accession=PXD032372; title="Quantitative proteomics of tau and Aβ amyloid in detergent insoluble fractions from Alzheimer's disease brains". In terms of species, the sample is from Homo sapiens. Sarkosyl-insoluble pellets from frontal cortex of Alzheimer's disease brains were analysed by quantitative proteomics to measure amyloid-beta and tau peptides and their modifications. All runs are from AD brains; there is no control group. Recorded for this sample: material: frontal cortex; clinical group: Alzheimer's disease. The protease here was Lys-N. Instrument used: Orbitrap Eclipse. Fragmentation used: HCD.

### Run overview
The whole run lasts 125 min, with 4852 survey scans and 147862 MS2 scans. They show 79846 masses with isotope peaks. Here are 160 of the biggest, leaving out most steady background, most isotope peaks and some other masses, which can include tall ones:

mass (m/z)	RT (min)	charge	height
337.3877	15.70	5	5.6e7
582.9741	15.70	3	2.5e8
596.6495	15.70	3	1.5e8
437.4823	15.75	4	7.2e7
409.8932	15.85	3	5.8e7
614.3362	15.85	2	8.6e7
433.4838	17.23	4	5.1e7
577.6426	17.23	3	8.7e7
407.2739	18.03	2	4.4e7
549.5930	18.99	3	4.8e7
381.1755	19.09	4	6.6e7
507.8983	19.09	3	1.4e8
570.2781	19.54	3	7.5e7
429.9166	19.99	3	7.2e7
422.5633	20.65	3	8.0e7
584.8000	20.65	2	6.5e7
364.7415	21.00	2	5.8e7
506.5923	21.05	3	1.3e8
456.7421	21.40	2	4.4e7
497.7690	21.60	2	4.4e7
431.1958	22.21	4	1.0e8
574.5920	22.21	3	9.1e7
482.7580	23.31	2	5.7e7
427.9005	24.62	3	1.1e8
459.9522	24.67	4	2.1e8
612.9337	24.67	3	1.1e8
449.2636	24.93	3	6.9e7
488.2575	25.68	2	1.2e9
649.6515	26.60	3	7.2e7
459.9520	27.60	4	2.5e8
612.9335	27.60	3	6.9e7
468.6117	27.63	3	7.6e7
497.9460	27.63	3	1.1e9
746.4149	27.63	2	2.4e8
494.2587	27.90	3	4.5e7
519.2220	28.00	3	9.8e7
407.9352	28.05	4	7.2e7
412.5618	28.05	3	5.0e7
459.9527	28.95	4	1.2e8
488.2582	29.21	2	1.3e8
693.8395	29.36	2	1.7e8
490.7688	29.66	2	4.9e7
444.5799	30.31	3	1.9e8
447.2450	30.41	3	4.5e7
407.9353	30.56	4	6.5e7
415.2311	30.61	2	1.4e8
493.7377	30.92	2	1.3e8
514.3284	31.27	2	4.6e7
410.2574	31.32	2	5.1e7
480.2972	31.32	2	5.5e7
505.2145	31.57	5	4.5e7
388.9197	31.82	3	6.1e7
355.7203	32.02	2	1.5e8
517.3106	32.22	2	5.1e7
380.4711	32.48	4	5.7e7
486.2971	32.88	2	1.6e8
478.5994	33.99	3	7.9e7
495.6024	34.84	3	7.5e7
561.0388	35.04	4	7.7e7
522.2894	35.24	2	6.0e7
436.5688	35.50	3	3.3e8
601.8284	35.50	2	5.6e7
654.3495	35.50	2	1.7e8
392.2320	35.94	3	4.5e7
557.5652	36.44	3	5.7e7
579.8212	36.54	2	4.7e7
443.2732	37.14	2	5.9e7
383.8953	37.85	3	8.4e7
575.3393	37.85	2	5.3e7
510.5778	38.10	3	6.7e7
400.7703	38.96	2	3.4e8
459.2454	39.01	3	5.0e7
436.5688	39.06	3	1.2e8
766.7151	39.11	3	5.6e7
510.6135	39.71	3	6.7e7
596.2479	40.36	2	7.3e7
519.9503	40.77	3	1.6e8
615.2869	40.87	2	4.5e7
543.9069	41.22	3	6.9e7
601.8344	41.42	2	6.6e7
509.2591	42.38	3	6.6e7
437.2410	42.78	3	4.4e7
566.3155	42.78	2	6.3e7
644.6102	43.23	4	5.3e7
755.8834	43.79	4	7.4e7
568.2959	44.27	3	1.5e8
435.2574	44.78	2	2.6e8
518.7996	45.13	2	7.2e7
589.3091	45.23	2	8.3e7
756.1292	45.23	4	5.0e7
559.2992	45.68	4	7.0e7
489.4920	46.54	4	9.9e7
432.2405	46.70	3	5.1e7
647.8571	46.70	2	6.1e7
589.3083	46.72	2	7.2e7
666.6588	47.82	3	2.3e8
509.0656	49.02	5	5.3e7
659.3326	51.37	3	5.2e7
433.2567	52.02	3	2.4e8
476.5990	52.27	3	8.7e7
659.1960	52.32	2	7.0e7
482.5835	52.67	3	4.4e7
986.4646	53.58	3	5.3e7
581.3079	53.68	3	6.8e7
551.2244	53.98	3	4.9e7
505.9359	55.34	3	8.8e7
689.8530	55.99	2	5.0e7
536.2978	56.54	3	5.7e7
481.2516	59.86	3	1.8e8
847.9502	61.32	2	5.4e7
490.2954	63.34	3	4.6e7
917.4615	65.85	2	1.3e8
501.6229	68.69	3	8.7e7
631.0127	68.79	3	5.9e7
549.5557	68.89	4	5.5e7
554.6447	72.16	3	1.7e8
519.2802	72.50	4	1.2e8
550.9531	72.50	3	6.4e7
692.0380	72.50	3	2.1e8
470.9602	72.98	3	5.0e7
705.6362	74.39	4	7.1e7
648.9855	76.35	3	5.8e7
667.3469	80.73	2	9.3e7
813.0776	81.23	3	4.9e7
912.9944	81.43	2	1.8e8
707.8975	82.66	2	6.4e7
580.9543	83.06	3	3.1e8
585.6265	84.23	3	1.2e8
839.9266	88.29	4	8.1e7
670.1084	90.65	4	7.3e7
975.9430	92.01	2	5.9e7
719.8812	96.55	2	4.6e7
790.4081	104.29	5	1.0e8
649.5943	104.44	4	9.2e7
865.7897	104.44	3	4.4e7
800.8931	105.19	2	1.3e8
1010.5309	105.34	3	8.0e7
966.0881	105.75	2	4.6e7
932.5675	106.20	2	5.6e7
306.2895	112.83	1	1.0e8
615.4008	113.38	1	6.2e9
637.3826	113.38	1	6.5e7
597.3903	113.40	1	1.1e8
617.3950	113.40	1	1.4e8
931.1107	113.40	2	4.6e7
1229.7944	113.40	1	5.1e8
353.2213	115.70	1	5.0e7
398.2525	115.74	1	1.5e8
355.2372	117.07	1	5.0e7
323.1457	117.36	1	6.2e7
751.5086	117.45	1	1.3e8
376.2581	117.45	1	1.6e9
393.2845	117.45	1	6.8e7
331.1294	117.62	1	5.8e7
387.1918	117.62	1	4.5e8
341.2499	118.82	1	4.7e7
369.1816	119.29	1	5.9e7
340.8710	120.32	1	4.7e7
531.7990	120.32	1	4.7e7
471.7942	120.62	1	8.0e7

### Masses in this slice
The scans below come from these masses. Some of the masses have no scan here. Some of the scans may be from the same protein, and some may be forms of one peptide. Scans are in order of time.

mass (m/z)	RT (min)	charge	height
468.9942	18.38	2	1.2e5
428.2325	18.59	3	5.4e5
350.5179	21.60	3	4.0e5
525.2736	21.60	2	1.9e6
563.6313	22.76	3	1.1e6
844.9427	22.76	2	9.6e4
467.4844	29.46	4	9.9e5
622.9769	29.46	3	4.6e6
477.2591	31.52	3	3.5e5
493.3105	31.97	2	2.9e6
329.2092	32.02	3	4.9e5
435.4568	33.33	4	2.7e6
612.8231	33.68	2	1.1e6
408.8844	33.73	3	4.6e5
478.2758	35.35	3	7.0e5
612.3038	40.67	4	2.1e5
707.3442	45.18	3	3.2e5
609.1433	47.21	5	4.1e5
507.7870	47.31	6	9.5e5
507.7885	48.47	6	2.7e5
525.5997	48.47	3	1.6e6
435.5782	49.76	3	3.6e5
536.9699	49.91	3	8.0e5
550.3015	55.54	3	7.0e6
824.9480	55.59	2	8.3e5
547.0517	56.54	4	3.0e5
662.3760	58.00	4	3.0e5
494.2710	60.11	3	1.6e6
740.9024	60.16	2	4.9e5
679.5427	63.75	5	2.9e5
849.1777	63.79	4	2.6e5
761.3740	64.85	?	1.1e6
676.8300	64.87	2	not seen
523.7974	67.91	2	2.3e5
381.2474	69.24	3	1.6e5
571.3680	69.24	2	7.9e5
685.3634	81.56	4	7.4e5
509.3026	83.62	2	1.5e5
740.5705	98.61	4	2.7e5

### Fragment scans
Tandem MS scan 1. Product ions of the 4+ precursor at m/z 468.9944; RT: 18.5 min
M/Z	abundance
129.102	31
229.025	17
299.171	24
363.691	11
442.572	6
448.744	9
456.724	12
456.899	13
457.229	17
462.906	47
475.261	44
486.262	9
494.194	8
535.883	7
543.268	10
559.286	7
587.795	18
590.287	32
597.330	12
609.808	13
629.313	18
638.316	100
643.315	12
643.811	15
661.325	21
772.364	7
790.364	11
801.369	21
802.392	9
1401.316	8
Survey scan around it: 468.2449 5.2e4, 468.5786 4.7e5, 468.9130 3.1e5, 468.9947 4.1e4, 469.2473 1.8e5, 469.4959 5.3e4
Best candidate: unassigned

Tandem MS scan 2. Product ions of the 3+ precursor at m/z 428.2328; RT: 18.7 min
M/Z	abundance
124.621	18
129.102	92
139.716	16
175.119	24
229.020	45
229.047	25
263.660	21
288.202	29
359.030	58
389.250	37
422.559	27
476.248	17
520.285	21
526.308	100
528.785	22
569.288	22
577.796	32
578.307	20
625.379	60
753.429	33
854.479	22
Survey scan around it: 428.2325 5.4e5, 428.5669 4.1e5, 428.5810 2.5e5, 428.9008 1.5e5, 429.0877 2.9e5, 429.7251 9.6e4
Best candidate: KDANTQVHTLR
How sure: 0.99
From: Formin-like protein 2 (FMNL2, Q96PY5)
Peak labels:
175.12 y1 +R
288.20 y2 +L
389.25 y3 +T
526.31 y4 +H
263.66 y4++
625.38 y5 +V
753.43 y6 +Q
854.48 y7 +T
520.29 y9++ +AN
577.80 y10++ +D
476.25 y8-NH3++
569.29 y10-NH3++
422.56 prec-NH3+++

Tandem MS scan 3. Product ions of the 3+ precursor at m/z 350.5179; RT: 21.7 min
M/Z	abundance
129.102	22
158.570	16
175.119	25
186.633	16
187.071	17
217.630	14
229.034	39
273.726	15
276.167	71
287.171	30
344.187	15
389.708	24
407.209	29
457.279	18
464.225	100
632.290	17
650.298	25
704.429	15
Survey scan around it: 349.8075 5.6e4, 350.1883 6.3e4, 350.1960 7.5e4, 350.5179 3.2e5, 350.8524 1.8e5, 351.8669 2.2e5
Best candidate: KSAIGEGMTR
How sure: 0.99
From: V-type proton ATPase subunit B, brain isoform (ATP6V1B2, P21281) (or a close relative)
Peak labels:
175.12 y1 +R
276.17 y2 +T
407.21 y3 +M
464.23 y4 +G
650.30 y6 +GE
287.17 b3 +KSA
457.28 b5 +IG
632.29 y6-H2O
187.07 int. GE

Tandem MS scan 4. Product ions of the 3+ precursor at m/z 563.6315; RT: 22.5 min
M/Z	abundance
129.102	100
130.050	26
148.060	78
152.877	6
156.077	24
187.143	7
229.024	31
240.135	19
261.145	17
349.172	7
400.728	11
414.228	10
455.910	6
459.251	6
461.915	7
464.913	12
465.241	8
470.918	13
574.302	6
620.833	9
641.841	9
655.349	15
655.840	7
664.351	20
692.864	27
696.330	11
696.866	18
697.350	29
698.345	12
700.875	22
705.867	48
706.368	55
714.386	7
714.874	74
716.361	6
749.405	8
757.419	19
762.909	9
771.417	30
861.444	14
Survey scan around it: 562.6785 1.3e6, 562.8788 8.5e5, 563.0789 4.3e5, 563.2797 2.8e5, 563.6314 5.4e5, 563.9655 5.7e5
Best candidate: KEKEEAIQRQSTLE
How sure: 0.90
From: Formin-like protein 2 (FMNL2, Q96PY5)
Peak labels:
148.06 y1 +E
261.15 y2 +L
861.44 y7
620.83 b10++
664.35 b11++ +S
714.87 b12++ +T
771.42 b13++ +L
130.05 y1-H2O
716.36 y6-NH3
240.14 b2-H2O
697.35 b6-H2O
655.35 b11-H2O++
655.84 b11-NH3++
705.87 b12-H2O++
706.37 b12-NH3++
762.91 b13-NH3++

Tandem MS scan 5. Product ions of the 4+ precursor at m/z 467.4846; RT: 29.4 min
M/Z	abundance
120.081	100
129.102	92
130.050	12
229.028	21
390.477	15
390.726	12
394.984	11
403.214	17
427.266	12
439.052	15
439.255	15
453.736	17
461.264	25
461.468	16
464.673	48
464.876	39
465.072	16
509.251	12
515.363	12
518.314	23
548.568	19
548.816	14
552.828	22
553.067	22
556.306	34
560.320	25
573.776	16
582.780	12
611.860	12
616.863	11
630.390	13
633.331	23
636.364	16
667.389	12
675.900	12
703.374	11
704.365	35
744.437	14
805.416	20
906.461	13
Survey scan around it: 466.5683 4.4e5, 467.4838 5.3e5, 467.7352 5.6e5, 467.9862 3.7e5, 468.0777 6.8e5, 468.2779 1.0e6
Best candidate: KLGQEFEETTADNRKT
How sure: 0.99
From: Myelin P2 protein (PMP2, P02689)
Peak labels:
518.31 y4
633.33 y5 +D
704.37 y6 +A
805.42 y7 +T
403.21 y7++
906.46 y8 +T
453.74 y8++
582.78 y10++ +EE
427.27 b4
556.31 b5 +E
703.37 b6 +F
509.25 y9-H2O++
573.78 b10-NH3++
120.08 imm(F)

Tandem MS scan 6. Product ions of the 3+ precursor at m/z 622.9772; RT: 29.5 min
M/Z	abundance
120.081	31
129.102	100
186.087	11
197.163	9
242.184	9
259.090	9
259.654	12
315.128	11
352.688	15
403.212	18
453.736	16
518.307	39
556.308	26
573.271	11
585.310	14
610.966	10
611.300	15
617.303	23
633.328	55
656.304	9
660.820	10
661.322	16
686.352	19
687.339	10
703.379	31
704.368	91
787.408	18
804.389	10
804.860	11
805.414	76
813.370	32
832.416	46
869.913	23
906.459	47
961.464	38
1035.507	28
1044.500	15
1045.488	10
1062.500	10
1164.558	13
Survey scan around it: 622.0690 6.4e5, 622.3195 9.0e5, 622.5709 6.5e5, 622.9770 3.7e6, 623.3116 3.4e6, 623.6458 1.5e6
The same neutral mass as scan 5, at another charge and at about the same time. Shared peaks include that scan's b6, y4, y5, y6, y7, y7++, y8 and y8++.
Best candidate: KLGQEFEETTADNRKT
How sure: 0.99
From: Myelin P2 protein (PMP2, P02689)
Peak labels:
518.31 y4
259.65 y4++
633.33 y5 +D
704.37 y6 +A
352.69 y6++
805.41 y7 +T
403.21 y7++
906.46 y8 +T
453.74 y8++
1035.51 y9 +E
1164.56 y10 +E
656.30 y11++ +F
813.37 y14++ +GQE
869.91 y15++ +L
242.18 b2 +KL
556.31 b5 +GQE
703.38 b6 +F
832.42 b7 +E
961.46 b8 +E
1062.50 b9 +T
687.34 y6-NH3
787.41 y7-H2O
804.86 y14-NH3++
686.35 b6-NH3
1044.50 b9-H2O
1045.49 b9-NH3
573.27 b10-H2O++
617.30 prec-NH3+++
186.09 int. GQ
259.09 int. EE
315.13 int. GQE
120.08 imm(F)

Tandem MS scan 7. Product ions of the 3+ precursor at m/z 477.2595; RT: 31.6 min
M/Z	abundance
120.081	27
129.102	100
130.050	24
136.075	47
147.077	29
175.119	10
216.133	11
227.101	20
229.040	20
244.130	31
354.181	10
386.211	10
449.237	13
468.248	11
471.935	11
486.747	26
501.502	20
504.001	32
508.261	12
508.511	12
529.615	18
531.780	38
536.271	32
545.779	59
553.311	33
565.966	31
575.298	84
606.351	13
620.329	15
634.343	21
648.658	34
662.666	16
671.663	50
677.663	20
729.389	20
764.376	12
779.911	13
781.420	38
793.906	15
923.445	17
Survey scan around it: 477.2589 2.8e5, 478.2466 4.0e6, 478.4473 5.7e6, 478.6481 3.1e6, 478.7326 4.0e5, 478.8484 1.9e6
Best candidate: KAQGPAIDLSSSKQ
How sure: 0.90
From: Formin-like protein 2 (FMNL2, Q96PY5)
Peak labels:
147.08 y1 +Q
449.24 y4 +SSK
536.27 y5 +S
764.38 y7 +DL
553.31 b6
781.42 b8 +ID
130.05 y1-NH3

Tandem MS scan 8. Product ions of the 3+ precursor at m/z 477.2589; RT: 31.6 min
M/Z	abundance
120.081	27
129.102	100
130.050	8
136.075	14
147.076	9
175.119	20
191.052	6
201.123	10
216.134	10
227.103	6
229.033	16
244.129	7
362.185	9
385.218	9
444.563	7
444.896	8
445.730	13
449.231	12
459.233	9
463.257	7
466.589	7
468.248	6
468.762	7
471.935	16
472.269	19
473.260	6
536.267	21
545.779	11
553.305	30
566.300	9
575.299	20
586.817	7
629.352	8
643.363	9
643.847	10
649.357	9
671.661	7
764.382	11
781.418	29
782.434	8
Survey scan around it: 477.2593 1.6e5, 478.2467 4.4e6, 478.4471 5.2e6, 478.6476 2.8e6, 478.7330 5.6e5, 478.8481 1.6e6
Same precursor as scan 7 and at about the same time. The peaks in common include scan 7's b6, b8, y1, y4, y5 and y7.
Best candidate: KAQGPAIDLSSSKQ
How sure: 0.99
From: Formin-like protein 2 (FMNL2, Q96PY5)
Peak labels:
147.08 y1 +Q
449.23 y4 +SSK
536.27 y5 +S
649.36 y6 +L
764.38 y7 +D
385.22 b4
553.31 b6 +PA
781.42 b8 +ID
130.05 y1-NH3

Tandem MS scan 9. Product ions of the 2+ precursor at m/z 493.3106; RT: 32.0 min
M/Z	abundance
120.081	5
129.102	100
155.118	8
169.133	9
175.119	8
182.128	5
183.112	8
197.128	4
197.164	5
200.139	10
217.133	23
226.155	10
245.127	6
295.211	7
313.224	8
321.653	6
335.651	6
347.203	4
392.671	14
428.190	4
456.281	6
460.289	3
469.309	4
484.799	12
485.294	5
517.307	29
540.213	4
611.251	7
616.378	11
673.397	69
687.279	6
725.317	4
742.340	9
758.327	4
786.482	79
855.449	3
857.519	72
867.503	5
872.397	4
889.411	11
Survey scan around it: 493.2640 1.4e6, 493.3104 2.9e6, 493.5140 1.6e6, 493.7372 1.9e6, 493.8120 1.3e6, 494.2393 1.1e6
Best candidate: KALGVGLATR
How sure: 0.99
From: Myelin P2 protein (PMP2, P02689)
Peak labels:
175.12 y1 +R
347.20 y3 +AT
460.29 y4 +L
517.31 y5 +G
616.38 y6 +V
673.40 y7 +G
786.48 y8 +L
857.52 y9 +A
200.14 b2 +KA
313.22 b3 +L
469.31 b5 +GV
182.13 b2-H2O
183.11 b2-NH3
295.21 b3-H2O
226.16 b5-H2O++
484.80 prec-NH3++

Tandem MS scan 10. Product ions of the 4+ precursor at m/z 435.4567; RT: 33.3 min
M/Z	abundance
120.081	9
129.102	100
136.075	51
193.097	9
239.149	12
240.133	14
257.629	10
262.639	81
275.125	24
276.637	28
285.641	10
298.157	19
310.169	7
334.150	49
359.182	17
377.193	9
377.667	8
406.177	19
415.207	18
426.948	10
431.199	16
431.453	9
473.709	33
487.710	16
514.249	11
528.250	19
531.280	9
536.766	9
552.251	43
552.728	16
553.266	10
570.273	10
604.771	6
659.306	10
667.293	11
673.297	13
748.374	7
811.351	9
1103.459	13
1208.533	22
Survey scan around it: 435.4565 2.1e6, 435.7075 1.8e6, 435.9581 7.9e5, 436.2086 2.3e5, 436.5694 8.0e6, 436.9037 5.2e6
Best candidate: unknown

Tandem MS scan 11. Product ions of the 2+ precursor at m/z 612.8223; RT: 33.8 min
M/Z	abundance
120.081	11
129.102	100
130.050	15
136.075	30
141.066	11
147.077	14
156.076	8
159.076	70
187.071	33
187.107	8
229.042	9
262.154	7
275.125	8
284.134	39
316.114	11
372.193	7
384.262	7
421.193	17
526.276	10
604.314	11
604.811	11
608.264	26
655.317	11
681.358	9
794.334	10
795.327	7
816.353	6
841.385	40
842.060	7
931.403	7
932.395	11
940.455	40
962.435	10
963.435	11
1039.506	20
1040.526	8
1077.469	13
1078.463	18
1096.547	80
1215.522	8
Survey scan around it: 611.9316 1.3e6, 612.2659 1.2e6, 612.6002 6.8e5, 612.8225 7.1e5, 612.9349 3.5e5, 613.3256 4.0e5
Best candidate: KGVVC(+57.02)TRIYE
How sure: 0.99
From: Myelin P2 protein (PMP2, P02689)
Peak labels:
681.36 y5
841.39 y6 +C(+57.02)
421.19 y6++
940.46 y7 +V
1096.55 y9 +GV
384.26 b4
130.05 y1-H2O
526.28 b5-H2O
604.31 prec-NH3++
136.08 imm(Y)
604.81 prec-NH3++ 13C

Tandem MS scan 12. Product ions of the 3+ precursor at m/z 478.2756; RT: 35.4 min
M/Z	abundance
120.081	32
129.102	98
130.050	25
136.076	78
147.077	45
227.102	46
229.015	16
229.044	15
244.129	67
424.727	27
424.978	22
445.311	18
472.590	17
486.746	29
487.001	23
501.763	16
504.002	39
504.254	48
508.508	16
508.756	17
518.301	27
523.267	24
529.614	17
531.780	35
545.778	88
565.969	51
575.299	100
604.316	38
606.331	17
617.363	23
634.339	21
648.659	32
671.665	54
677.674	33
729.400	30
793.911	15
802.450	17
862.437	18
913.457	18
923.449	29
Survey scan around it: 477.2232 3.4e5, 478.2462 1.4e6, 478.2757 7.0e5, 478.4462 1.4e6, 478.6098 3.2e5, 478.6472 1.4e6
Best candidate: KEFILNNEGKLK
How sure: 0.90
From: Formin-like protein 2 (FMNL2, Q96PY5)
Peak labels:
445.31 y4
802.45 y7 +NNE
518.30 b4
523.27 b9++
129.10 y1-H2O
120.08 imm(F)

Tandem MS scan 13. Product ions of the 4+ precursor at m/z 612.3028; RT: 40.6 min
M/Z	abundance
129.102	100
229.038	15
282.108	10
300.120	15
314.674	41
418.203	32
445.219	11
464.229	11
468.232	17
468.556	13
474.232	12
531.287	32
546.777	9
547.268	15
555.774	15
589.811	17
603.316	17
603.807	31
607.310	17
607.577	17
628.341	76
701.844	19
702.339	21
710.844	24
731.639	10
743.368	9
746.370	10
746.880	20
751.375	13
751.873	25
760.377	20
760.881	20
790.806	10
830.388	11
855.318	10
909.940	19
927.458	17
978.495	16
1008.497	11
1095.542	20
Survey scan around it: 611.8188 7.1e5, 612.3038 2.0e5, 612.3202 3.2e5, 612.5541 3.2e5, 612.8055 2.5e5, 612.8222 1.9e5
Best candidate: KTTRTFSDTTHGSVPSDPLGRAD
How sure: 0.90
From: Leucine zipper protein 1 (LUZP1, Q86V48)
Peak labels:
418.20 y4
531.29 y5 +L
628.34 y6 +P
314.67 y6++
743.37 y7 +D
927.46 y9 +PS
464.23 y9++
445.22 b12+++
710.84 b13++ +S
474.23 b13+++
760.38 b14++ +V
909.94 b17++ +PSD
1095.54 y11-H2O
746.37 y15-H2O++
701.84 b13-H2O++
751.38 b14-H2O++
751.87 b14-NH3++
282.11 int. PSD-H2O
300.12 int. PSD
702.34 b13-H2O++ 13C
760.88 b14++ 13C

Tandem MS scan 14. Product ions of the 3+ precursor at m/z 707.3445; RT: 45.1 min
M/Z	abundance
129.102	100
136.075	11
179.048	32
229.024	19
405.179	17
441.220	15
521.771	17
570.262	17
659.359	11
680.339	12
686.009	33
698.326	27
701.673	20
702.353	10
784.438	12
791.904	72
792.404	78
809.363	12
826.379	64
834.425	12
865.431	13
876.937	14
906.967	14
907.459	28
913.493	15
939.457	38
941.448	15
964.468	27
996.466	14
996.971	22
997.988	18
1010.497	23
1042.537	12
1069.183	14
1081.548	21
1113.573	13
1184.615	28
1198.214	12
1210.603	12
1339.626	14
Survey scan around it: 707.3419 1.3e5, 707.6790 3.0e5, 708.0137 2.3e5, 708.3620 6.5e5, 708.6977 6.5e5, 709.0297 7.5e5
Best candidate: KDM(+15.99)FPGPYPRTPEERAAAA
How sure: 0.60
Other candidates: KEM(+15.99)TGIWRYLTNAYSRD, probability 0.10
Another sequence also explains some of the peaks.
From: NADH dehydrogenase [ubiquinone] 1 beta subcomplex subunit 8, mitochondrial (NDUFB8, O95169), if the peptide is right
Peak labels, assuming the first:
791.90 y15++
865.43 y16++ +F
996.47 y18++ +DM(+15.99)
702.35 b12++
964.47 y18-CH4SO++
686.01 prec-CH4SO+++
701.67 prec-NH3+++
136.08 imm(Y)
792.40 y15++ 13C
996.97 y18++ 13C

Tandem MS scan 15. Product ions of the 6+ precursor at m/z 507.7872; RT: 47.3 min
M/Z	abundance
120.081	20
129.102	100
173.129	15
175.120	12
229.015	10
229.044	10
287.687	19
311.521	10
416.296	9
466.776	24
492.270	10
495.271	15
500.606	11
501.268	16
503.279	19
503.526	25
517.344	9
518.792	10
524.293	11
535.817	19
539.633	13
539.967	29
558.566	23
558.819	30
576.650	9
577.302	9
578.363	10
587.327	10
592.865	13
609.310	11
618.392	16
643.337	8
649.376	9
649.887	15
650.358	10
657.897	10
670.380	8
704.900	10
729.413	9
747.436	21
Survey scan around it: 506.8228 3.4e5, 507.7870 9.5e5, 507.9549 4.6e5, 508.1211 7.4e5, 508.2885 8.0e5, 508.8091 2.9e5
Best candidate: KSIVTLQRGSLNQVQRWDGKETTIKR
How sure: 0.90
From: Myelin P2 protein (PMP2, P02689)
Peak labels:
175.12 y1 +R
416.30 y3 +IK
517.34 y4 +T
618.39 y5 +T
747.44 y6 +E
466.78 y8++ +GK
311.52 y8+++
524.29 y9++ +D
539.63 y13+++
535.82 b10++
649.38 b12++ +LN
729.41 y6-H2O
704.90 b13-NH3++

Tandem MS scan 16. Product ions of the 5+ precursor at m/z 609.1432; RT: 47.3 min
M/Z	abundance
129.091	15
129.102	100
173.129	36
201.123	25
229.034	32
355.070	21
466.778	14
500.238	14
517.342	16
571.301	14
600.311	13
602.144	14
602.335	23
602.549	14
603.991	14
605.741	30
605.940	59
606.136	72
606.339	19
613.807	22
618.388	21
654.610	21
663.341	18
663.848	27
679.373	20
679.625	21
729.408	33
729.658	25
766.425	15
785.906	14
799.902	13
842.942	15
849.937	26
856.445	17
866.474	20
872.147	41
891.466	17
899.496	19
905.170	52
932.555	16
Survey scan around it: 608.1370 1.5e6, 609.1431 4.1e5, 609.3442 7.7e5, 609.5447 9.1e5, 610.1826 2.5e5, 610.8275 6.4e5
Same neutral mass as scan 15, at another charge and at about the same time. The peaks in common include scan 15's y4, y5 and y8++.
Best candidate: KSIVTLQRGSLNQVQRWDGKETTIKR
How sure: 0.60
From: Myelin P2 protein (PMP2, P02689), if the peptide is right
Peak labels:
517.34 y4
618.39 y5 +T
932.56 y8 +GKE
466.78 y8++
872.15 y22+++
905.17 y23+++ +V
605.74 prec-NH3^5
605.94 prec-NH3^5 13C
606.14 prec-NH3^5 13C2
606.34 prec-NH3^5 13C3

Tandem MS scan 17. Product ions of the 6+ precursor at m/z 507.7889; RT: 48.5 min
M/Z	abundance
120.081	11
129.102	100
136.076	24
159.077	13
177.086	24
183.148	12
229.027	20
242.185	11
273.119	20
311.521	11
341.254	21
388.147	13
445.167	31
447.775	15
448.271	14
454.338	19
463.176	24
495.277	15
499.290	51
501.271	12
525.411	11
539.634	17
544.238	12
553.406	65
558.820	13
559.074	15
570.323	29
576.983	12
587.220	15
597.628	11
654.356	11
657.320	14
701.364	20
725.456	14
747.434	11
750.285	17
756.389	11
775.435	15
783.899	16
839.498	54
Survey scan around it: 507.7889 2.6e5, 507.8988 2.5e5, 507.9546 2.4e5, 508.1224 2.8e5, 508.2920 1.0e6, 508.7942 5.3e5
Same precursor as scan 15. The peaks in common include scan 15's y6, y8+++ and y13+++.
Best candidate: KSIVTLQRGSLNQVQRWDGKETTIKR
How sure: 0.60
From: Myelin P2 protein (PMP2, P02689), if the peptide is right
Peak labels:
747.43 y6
311.52 y8+++ +GK
539.63 y13+++
Likely interfering peptide: KLVLVGDGGTG [z=2] - y2 177.09, b2 242.19, b3 341.25, b4 454.34, y6 463.18, b5 553.41, b7 725.46, b9 839.50

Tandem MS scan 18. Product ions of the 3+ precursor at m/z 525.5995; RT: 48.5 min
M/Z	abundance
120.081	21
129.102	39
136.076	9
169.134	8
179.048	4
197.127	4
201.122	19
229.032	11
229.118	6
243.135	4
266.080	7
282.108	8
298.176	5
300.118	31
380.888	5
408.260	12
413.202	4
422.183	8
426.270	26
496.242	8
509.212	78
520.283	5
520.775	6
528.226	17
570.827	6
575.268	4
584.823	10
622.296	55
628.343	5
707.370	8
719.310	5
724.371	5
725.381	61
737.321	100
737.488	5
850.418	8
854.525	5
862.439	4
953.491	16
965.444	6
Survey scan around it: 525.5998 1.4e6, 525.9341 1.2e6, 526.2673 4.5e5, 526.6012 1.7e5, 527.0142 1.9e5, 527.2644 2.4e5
Best candidate: KTPVPSDIDISRSC(+57.02)
How sure: 0.99
From: C-1-tetrahydrofolate synthase, cytoplasmic (MTHFD1, P11586)
Peak labels:
179.05 y1 +C(+57.02)
266.08 y2 +S
422.18 y3 +R
509.21 y4 +S
622.30 y5 +I
737.32 y6 +D
575.27 y10++
426.27 b4
725.38 b7 +PSD
953.49 b9 +ID
719.31 y6-H2O
408.26 b4-H2O
707.37 b7-H2O
169.13 int. PV-CO
197.13 int. PV
201.12 int. IS
229.12 int. DI
282.11 int. PSD-H2O
298.18 int. TPV
300.12 int. PSD
413.20 int. PSDI
496.24 int. PVPSD
528.23 int. PSDID

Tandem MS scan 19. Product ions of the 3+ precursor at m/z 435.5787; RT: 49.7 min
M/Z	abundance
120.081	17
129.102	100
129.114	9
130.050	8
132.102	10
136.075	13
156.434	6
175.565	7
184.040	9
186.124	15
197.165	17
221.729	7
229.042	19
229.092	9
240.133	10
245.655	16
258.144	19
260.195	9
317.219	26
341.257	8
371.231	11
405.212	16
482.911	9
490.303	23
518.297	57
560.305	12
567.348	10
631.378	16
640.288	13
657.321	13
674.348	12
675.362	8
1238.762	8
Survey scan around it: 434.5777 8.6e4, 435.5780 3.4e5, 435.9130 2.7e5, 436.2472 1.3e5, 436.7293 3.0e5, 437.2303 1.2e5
Against scan 12, the neutral mass is about 128.09 Da lighter. Recurring here: scan 12's b4. Moved by the same mass: that scan's y4 to 317.22 (y3 here), y7 to 674.35 (y6 here).
Best candidate: KEFILNNEGKL
How sure: 0.99
From: Formin-like protein 2 (FMNL2, Q96PY5)
Peak labels:
132.10 y1 +L
260.20 y2 +K
317.22 y3 +G
560.31 y5 +NE
674.35 y6 +N
258.14 b2 +KE
405.21 b3 +F
518.30 b4 +I
631.38 b5 +L
657.32 y6-NH3
240.13 b2-H2O
490.30 a4
120.08 imm(F)

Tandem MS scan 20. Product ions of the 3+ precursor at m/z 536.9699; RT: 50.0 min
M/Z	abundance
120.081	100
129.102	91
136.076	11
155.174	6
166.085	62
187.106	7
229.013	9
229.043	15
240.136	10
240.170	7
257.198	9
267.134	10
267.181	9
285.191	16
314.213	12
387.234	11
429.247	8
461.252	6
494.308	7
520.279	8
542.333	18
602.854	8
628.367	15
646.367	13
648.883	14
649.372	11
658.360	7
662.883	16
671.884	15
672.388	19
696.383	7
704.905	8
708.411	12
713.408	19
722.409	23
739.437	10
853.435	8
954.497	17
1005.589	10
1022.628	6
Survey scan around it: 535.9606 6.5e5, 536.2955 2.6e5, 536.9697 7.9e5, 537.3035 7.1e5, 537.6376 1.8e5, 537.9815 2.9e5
Best candidate: KKGDIITIRTESTF
How sure: 0.99
From: Myelin P2 protein (PMP2, P02689)
Peak labels:
166.09 y1 +F
267.13 y2 +T
853.44 y7
954.50 y8 +T
257.20 b2 +KK
129.10 b2++
314.21 b3 +G
429.25 b4 +D
542.33 b5 +I
628.37 b11++
671.88 b12++ +S
722.41 b13++ +T
240.17 b2-NH3
739.44 b7-NH3
662.88 b12-H2O++
713.41 b13-H2O++
120.08 imm(F)
672.39 b12++ 13C

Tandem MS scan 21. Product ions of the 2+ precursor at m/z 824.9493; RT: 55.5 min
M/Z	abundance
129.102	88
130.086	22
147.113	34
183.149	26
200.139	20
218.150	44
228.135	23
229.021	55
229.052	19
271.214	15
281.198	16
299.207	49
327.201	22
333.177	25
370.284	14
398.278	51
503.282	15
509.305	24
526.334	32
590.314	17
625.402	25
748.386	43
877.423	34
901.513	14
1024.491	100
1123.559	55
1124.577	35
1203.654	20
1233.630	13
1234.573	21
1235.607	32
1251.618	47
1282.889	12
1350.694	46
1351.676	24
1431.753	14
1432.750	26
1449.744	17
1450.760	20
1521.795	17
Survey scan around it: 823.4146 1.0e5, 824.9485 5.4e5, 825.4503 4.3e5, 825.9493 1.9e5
Best candidate: KAVVQVFEGTSGIDAK
How sure: 0.99
From: V-type proton ATPase subunit B, brain isoform (ATP6V1B2, P21281)
Peak labels:
147.11 y1 +K
218.15 y2 +A
333.18 y3 +D
503.28 y5 +GI
590.31 y6 +S
748.39 y8 +GT
877.42 y9 +E
1024.49 y10 +F
1123.56 y11 +V
1251.62 y12 +Q
1350.69 y13 +V
1449.74 y14 +V
200.14 b2 +KA
299.21 b3 +V
398.28 b4 +V
526.33 b5 +Q
625.40 b6 +V
901.51 b8 +FE
1431.75 b14
129.10 y1-H2O
130.09 y1-NH3
281.20 b3-H2O
509.31 b5-NH3
271.21 a3
370.28 a4
228.14 int. VQ
327.20 int. VVQ
1450.76 y14 13C

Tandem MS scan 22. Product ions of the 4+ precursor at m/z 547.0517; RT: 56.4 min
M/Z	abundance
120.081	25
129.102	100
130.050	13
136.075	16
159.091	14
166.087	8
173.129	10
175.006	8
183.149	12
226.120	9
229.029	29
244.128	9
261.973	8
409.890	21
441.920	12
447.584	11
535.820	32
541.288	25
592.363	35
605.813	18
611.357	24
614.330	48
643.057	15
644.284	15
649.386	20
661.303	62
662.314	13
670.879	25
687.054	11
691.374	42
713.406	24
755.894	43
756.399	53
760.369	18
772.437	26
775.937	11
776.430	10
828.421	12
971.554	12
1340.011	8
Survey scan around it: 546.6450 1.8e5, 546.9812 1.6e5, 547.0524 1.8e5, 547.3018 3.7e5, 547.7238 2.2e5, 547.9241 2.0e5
Best candidate: KSIVTLQRGSLNQVQRWDG
How sure: 0.90
From: Myelin P2 protein (PMP2, P02689)
Peak labels:
661.30 y5
760.37 y6 +V
535.82 b10++
592.36 b11++ +L
649.39 b12++ +N
713.41 b13++ +Q
644.28 y5-NH3
159.09 imm(W)

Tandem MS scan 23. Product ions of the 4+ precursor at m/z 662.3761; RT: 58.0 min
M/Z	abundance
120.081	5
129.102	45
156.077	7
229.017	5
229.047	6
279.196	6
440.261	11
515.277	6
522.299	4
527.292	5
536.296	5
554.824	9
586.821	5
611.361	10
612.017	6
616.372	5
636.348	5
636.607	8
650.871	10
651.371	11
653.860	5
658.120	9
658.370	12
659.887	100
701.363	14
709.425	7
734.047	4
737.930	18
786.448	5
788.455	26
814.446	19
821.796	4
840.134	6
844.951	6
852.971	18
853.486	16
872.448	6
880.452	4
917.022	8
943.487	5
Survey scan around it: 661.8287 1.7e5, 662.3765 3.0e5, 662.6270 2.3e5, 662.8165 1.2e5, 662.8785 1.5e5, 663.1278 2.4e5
Best candidate: KGC(+57.02)LELIKETGVPIAGRHAVVVGRS
How sure: 0.90
From: C-1-tetrahydrofolate synthase, cytoplasmic (MTHFD1, P11586)
Peak labels:
616.37 y6
554.82 y11++
611.36 y12++ +I
659.89 y13++ +P
440.26 y13+++
709.43 y14++ +V
737.93 y15++ +G
788.46 y16++ +T
852.97 y17++ +E
917.02 y18++ +K
840.13 y24+++
701.36 b6
814.45 b7 +I
536.30 b9++ +KE
586.82 b10++ +T
651.37 y13-NH3++
527.29 b9-H2O++
786.45 a7
658.12 prec-NH3++++
658.37 prec-NH3++++ 13C

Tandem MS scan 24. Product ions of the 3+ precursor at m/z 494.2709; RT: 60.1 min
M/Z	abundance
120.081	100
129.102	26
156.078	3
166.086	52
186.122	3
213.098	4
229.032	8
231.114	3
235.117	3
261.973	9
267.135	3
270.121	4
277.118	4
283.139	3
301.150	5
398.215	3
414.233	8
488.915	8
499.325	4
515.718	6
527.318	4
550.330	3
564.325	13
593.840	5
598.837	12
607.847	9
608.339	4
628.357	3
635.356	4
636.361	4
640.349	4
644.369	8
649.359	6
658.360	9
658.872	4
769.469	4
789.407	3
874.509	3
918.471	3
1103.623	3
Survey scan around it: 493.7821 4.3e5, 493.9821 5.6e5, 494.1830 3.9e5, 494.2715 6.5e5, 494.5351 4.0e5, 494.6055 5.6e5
Relative to scan 20, this peptide measures about 128.10 Da lighter. Shared peaks include that scan's y1 and y2. Shifted by that mass, divided by the ion's charge: that scan's b3 to 186.12 (b2 here), b4 to 301.15 (b3 here), b5 to 414.23 (b4 here), b11++ to 564.33 (b10++ here), b12++ to 607.85 (b11++ here).
Best candidate: KGDIITIRTESTF
How sure: 0.99
From: Myelin P2 protein (PMP2, P02689)
Peak labels:
166.09 y1 +F
267.14 y2 +T
186.12 b2 +KG
301.15 b3 +D
414.23 b4 +I
527.32 b5 +I
628.36 b6 +T
564.33 b10++
607.85 b11++ +S
658.36 b12++ +T
283.14 b3-H2O
598.84 b11-H2O++
649.36 b12-H2O++
499.33 a5
120.08 imm(F)

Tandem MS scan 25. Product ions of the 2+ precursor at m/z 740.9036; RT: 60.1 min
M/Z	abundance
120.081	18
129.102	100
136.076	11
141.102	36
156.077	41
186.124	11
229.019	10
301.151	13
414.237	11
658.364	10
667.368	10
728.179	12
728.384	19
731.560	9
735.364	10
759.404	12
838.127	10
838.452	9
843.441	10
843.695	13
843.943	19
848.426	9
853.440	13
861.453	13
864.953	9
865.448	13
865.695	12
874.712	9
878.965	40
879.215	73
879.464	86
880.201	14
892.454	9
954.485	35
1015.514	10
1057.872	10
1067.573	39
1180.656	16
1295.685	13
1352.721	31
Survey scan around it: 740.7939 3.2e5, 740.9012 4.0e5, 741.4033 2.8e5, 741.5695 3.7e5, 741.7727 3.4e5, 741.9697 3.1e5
Same neutral mass as scan 24, at another charge and at about the same time. Recurring here: scan 24's b2, b3, b4 and b12++.
Best candidate: KGDIITIRTESTF
How sure: 0.99
From: Myelin P2 protein (PMP2, P02689)
Peak labels:
853.44 y7
954.49 y8 +T
1067.57 y9 +I
1180.66 y10 +I
1295.69 y11 +D
186.12 b2 +KG
301.15 b3 +D
414.24 b4 +I
658.36 b12++
120.08 imm(F)

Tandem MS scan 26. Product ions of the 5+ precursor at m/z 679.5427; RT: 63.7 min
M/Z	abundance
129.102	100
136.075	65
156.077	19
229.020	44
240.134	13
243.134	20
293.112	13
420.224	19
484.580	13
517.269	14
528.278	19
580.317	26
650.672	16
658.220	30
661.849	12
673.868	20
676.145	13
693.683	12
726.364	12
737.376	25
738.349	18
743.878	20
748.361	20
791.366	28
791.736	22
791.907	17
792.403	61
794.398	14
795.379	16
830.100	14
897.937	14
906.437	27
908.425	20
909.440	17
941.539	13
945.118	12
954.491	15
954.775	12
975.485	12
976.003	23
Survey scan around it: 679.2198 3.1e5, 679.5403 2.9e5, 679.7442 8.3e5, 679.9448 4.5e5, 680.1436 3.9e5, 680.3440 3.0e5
Best candidate: KQYPYNNLYLERGGDPSKEPERVVHYEI
How sure: 0.90
From: NADH dehydrogenase [ubiquinone] 1 beta subcomplex subunit 8, mitochondrial (NDUFB8, O95169)
Peak labels:
737.38 y19+++
791.74 y20+++ +Y
420.22 b3 +KQY
517.27 b4 +P
794.40 b6 +YN
908.43 b7 +N
791.91 b12++
528.28 b12+++
906.44 b15++ +GGD
243.13 y2-H2O
975.49 y17-H2O++
976.00 y17-NH3++
240.13 b2-NH3
897.94 b15-NH3++
676.15 prec-NH3^5
136.08 imm(Y)

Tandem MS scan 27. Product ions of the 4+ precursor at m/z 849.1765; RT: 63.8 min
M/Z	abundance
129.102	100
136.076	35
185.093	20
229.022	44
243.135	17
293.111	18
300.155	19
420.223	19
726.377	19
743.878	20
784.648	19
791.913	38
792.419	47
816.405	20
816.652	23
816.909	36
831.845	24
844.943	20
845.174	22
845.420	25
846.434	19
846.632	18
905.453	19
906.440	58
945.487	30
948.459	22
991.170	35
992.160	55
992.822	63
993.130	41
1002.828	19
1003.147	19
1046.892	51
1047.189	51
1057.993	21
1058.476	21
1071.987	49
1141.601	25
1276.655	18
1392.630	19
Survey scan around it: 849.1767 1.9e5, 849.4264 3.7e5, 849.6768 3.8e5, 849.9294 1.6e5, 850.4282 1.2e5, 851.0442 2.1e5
The same neutral mass as scan 26, at another charge and at about the same time. Shared peaks include scan 26's b3, b12++ and b15++.
Best candidate: KQYPYNNLYLERGGDPSKEPERVVHYEI
How sure: 0.60
From: NADH dehydrogenase [ubiquinone] 1 beta subcomplex subunit 8, mitochondrial (NDUFB8, O95169), if the peptide is right
Peak labels:
1141.60 y9
905.45 y23+++
992.16 y25+++ +PY
420.22 b3 +KQY
791.91 b12++
906.44 b15++ +GGD
243.14 y2-H2O
136.08 imm(Y)
792.42 b12++ 13C

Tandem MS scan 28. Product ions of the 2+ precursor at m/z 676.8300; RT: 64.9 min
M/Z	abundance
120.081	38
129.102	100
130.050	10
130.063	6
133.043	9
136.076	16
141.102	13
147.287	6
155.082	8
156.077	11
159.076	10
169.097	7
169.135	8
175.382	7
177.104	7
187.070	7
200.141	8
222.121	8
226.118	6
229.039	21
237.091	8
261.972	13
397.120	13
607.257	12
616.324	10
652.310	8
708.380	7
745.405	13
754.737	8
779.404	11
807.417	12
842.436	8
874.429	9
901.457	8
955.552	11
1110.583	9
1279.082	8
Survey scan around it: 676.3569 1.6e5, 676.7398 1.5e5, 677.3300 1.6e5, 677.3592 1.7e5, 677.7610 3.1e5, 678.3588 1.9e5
Best candidate: KQGFGNLPIC(+57.02)M(+15.99)A via the M+1 peak
How sure: 0.85
From: C-1-tetrahydrofolate synthase, cytoplasmic (MTHFD1, P11586)
Peak labels:
237.09 y2 +M(+15.99)A
397.12 y3 +C(+57.02)
607.26 y5 +PI
745.41 b7
842.44 b8 +P
955.55 b9 +I
120.08 imm(F)
133.04 imm(C(cam))

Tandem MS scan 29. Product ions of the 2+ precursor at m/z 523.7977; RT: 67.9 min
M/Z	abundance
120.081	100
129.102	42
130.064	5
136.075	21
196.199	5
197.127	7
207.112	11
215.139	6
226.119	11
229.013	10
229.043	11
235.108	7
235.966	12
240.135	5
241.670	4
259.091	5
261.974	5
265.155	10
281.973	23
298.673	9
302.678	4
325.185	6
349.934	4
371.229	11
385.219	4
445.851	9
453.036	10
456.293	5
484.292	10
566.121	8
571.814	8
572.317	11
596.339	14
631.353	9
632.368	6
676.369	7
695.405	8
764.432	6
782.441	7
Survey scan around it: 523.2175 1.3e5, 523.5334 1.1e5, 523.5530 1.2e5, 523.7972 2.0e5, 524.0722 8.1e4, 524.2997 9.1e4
Best candidate: KELPQVSFV
How sure: 0.99
From: Glutaredoxin-3 (GLRX3, O76003)
Peak labels:
265.16 y2 +FV
676.37 y6
371.23 b3 +KEL
596.34 b5 +PQ
298.67 b5++
695.41 b6 +V
782.44 b7 +S
240.14 b2-H2O
764.43 b7-H2O
325.19 int. PQV
120.08 imm(F)

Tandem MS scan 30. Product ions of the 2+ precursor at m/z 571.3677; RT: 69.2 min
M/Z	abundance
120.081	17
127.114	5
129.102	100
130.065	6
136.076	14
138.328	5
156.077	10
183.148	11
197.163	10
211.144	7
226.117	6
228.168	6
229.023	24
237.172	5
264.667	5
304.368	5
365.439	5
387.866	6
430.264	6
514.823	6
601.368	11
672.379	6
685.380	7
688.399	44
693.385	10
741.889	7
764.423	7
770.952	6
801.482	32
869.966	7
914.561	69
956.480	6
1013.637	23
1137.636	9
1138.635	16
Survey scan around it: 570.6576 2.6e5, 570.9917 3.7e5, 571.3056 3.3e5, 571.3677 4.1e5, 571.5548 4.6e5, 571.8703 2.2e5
Best candidate: KVLLSALERL
How sure: 0.99
From: C-1-tetrahydrofolate synthase, cytoplasmic (MTHFD1, P11586)
Peak labels:
601.37 y5
688.40 y6 +S
801.48 y7 +L
914.56 y8 +L
1013.64 y9 +V
228.17 b2 +KV
211.14 b2-NH3

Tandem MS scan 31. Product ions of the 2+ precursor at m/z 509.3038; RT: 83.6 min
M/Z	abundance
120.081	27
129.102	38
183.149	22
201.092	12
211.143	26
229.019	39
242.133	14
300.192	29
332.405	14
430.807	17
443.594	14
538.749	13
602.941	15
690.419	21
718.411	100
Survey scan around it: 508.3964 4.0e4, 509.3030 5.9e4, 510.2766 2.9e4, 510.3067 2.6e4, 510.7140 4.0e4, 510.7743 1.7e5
Best candidate: KLFSELPLA
How sure: 0.60
From: Small ribosomal subunit protein mS33 (MRPS33, Q9Y291), if the peptide is right
Peak labels:
300.19 y3 +PLA
718.41 b6
690.42 a6
120.08 imm(F)

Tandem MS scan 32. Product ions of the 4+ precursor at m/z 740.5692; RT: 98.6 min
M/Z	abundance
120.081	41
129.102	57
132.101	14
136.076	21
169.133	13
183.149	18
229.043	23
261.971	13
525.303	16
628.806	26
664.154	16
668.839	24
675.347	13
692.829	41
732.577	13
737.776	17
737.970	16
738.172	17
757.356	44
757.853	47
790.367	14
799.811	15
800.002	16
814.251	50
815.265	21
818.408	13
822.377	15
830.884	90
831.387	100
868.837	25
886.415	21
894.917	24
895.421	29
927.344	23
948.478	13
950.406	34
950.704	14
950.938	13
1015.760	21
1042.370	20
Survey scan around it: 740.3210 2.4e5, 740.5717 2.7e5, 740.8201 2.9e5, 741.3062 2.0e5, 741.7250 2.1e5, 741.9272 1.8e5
Best candidate: KK(+57.02)YNMRVEDYEPYPDDGMGYGDYP
How sure: 0.10
Other candidates: KKYNMRVED(+57.02)YEPYPDDGMGYGDYP, probability 0.10; KKYNMRVE(+57.02)DYEPYPDDGMGYGDYP, probability 0.10; KKYNM(+57.02)RVEDYEPYPDDGMGYGDYP, probability 0.05
The fragments leave the site open.
From: NADH dehydrogenase [ubiquinone] 1 beta subcomplex subunit 8, mitochondrial (NDUFB8, O95169), if the peptide is right
Peak labels, assuming the first:
692.83 b10++
757.36 b11++ +E
136.08 imm(Y)
757.85 b11++ 13C

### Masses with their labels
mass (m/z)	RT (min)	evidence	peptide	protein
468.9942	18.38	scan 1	unassigned	-
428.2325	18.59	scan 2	KDANTQVHTLR	FMNL2
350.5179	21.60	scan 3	KSAIGEGMTR	ATP6V1B2 (or a close relative)
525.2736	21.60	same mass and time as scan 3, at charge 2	KSAIGEGMTR	ATP6V1B2 (or a close relative)
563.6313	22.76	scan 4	KEKEEAIQRQSTLE	FMNL2
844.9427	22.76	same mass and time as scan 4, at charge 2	KEKEEAIQRQSTLE	FMNL2
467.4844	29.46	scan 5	KLGQEFEETTADNRKT	PMP2
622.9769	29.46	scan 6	KLGQEFEETTADNRKT	PMP2
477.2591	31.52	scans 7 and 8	KAQGPAIDLSSSKQ	FMNL2
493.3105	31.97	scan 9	KALGVGLATR	PMP2
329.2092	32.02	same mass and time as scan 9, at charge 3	KALGVGLATR	PMP2
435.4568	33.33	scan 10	unassigned	-
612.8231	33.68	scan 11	KGVVC(+57.02)TRIYE	PMP2
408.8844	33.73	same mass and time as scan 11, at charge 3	KGVVC(+57.02)TRIYE	PMP2
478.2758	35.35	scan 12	KEFILNNEGKLK	FMNL2
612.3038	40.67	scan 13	KTTRTFSDTTHGSVPSDPLGRAD	LUZP1
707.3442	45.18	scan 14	KDM(+15.99)FPGPYPRTPEERAAAA (uncertain)	NDUFB8, if the peptide is right
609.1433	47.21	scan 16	KSIVTLQRGSLNQVQRWDGKETTIKR (uncertain)	PMP2, if the peptide is right
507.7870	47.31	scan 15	KSIVTLQRGSLNQVQRWDGKETTIKR	PMP2
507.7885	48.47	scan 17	KSIVTLQRGSLNQVQRWDGKETTIKR (uncertain)	PMP2, if the peptide is right
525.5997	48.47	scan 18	KTPVPSDIDISRSC(+57.02)	MTHFD1
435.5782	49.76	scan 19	KEFILNNEGKL	FMNL2
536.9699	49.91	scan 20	KKGDIITIRTESTF	PMP2
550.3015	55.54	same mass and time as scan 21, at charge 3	KAVVQVFEGTSGIDAK	ATP6V1B2
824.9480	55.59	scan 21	KAVVQVFEGTSGIDAK	ATP6V1B2
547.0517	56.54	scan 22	KSIVTLQRGSLNQVQRWDG	PMP2
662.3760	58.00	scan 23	KGC(+57.02)LELIKETGVPIAGRHAVVVGRS	MTHFD1
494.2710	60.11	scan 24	KGDIITIRTESTF	PMP2
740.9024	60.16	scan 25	KGDIITIRTESTF	PMP2
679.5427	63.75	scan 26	KQYPYNNLYLERGGDPSKEPERVVHYEI	NDUFB8
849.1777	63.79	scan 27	KQYPYNNLYLERGGDPSKEPERVVHYEI (uncertain)	NDUFB8, if the peptide is right
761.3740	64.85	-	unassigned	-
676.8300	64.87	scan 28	KQGFGNLPIC(+57.02)M(+15.99)A via the M+1 peak	MTHFD1
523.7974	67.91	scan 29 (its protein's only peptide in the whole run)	KELPQVSFV	GLRX3 (rests on one peptide)
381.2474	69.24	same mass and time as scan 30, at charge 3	KVLLSALERL	MTHFD1
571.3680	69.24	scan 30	KVLLSALERL	MTHFD1
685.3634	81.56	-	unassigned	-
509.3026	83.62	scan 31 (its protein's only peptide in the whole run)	KLFSELPLA (uncertain)	MRPS33, if the peptide is right (rests on one peptide)
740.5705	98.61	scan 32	KK(+57.02)YNMRVEDYEPYPDDGMGYGDYP (only a guess)	NDUFB8, if the peptide is right

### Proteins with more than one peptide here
- Scans 2, 4, 7, 8, 12 and 19: 5 peptides of Formin-like protein 2 (FMNL2, Q96PY5). These scans cover residues 442-452, 456-469, 668-681 and 927-938 of its 1086 residues.
- Scans 3 and 21: 2 peptides of V-type proton ATPase subunit B, brain isoform (ATP6V1B2, P21281). These scans cover residues 93-108 and 403-412 of its 511 residues. 1 of the peptides could also come from a close relative.
- Scans 5, 6, 9, 11, 15, 20, 22, 24 and 25: 7 peptides of Myelin P2 protein (PMP2, P02689). These scans cover residues 22-31, 45-58, 66-107 and 121-130 of its 132 residues. Scans 16 and 17 may belong here too.
- Scans 18, 23, 28 and 30: 4 peptides of C-1-tetrahydrofolate synthase, cytoplasmic (MTHFD1, P11586). These scans cover residues 150-174, 313-326, 354-363 and 854-865 of its 935 residues.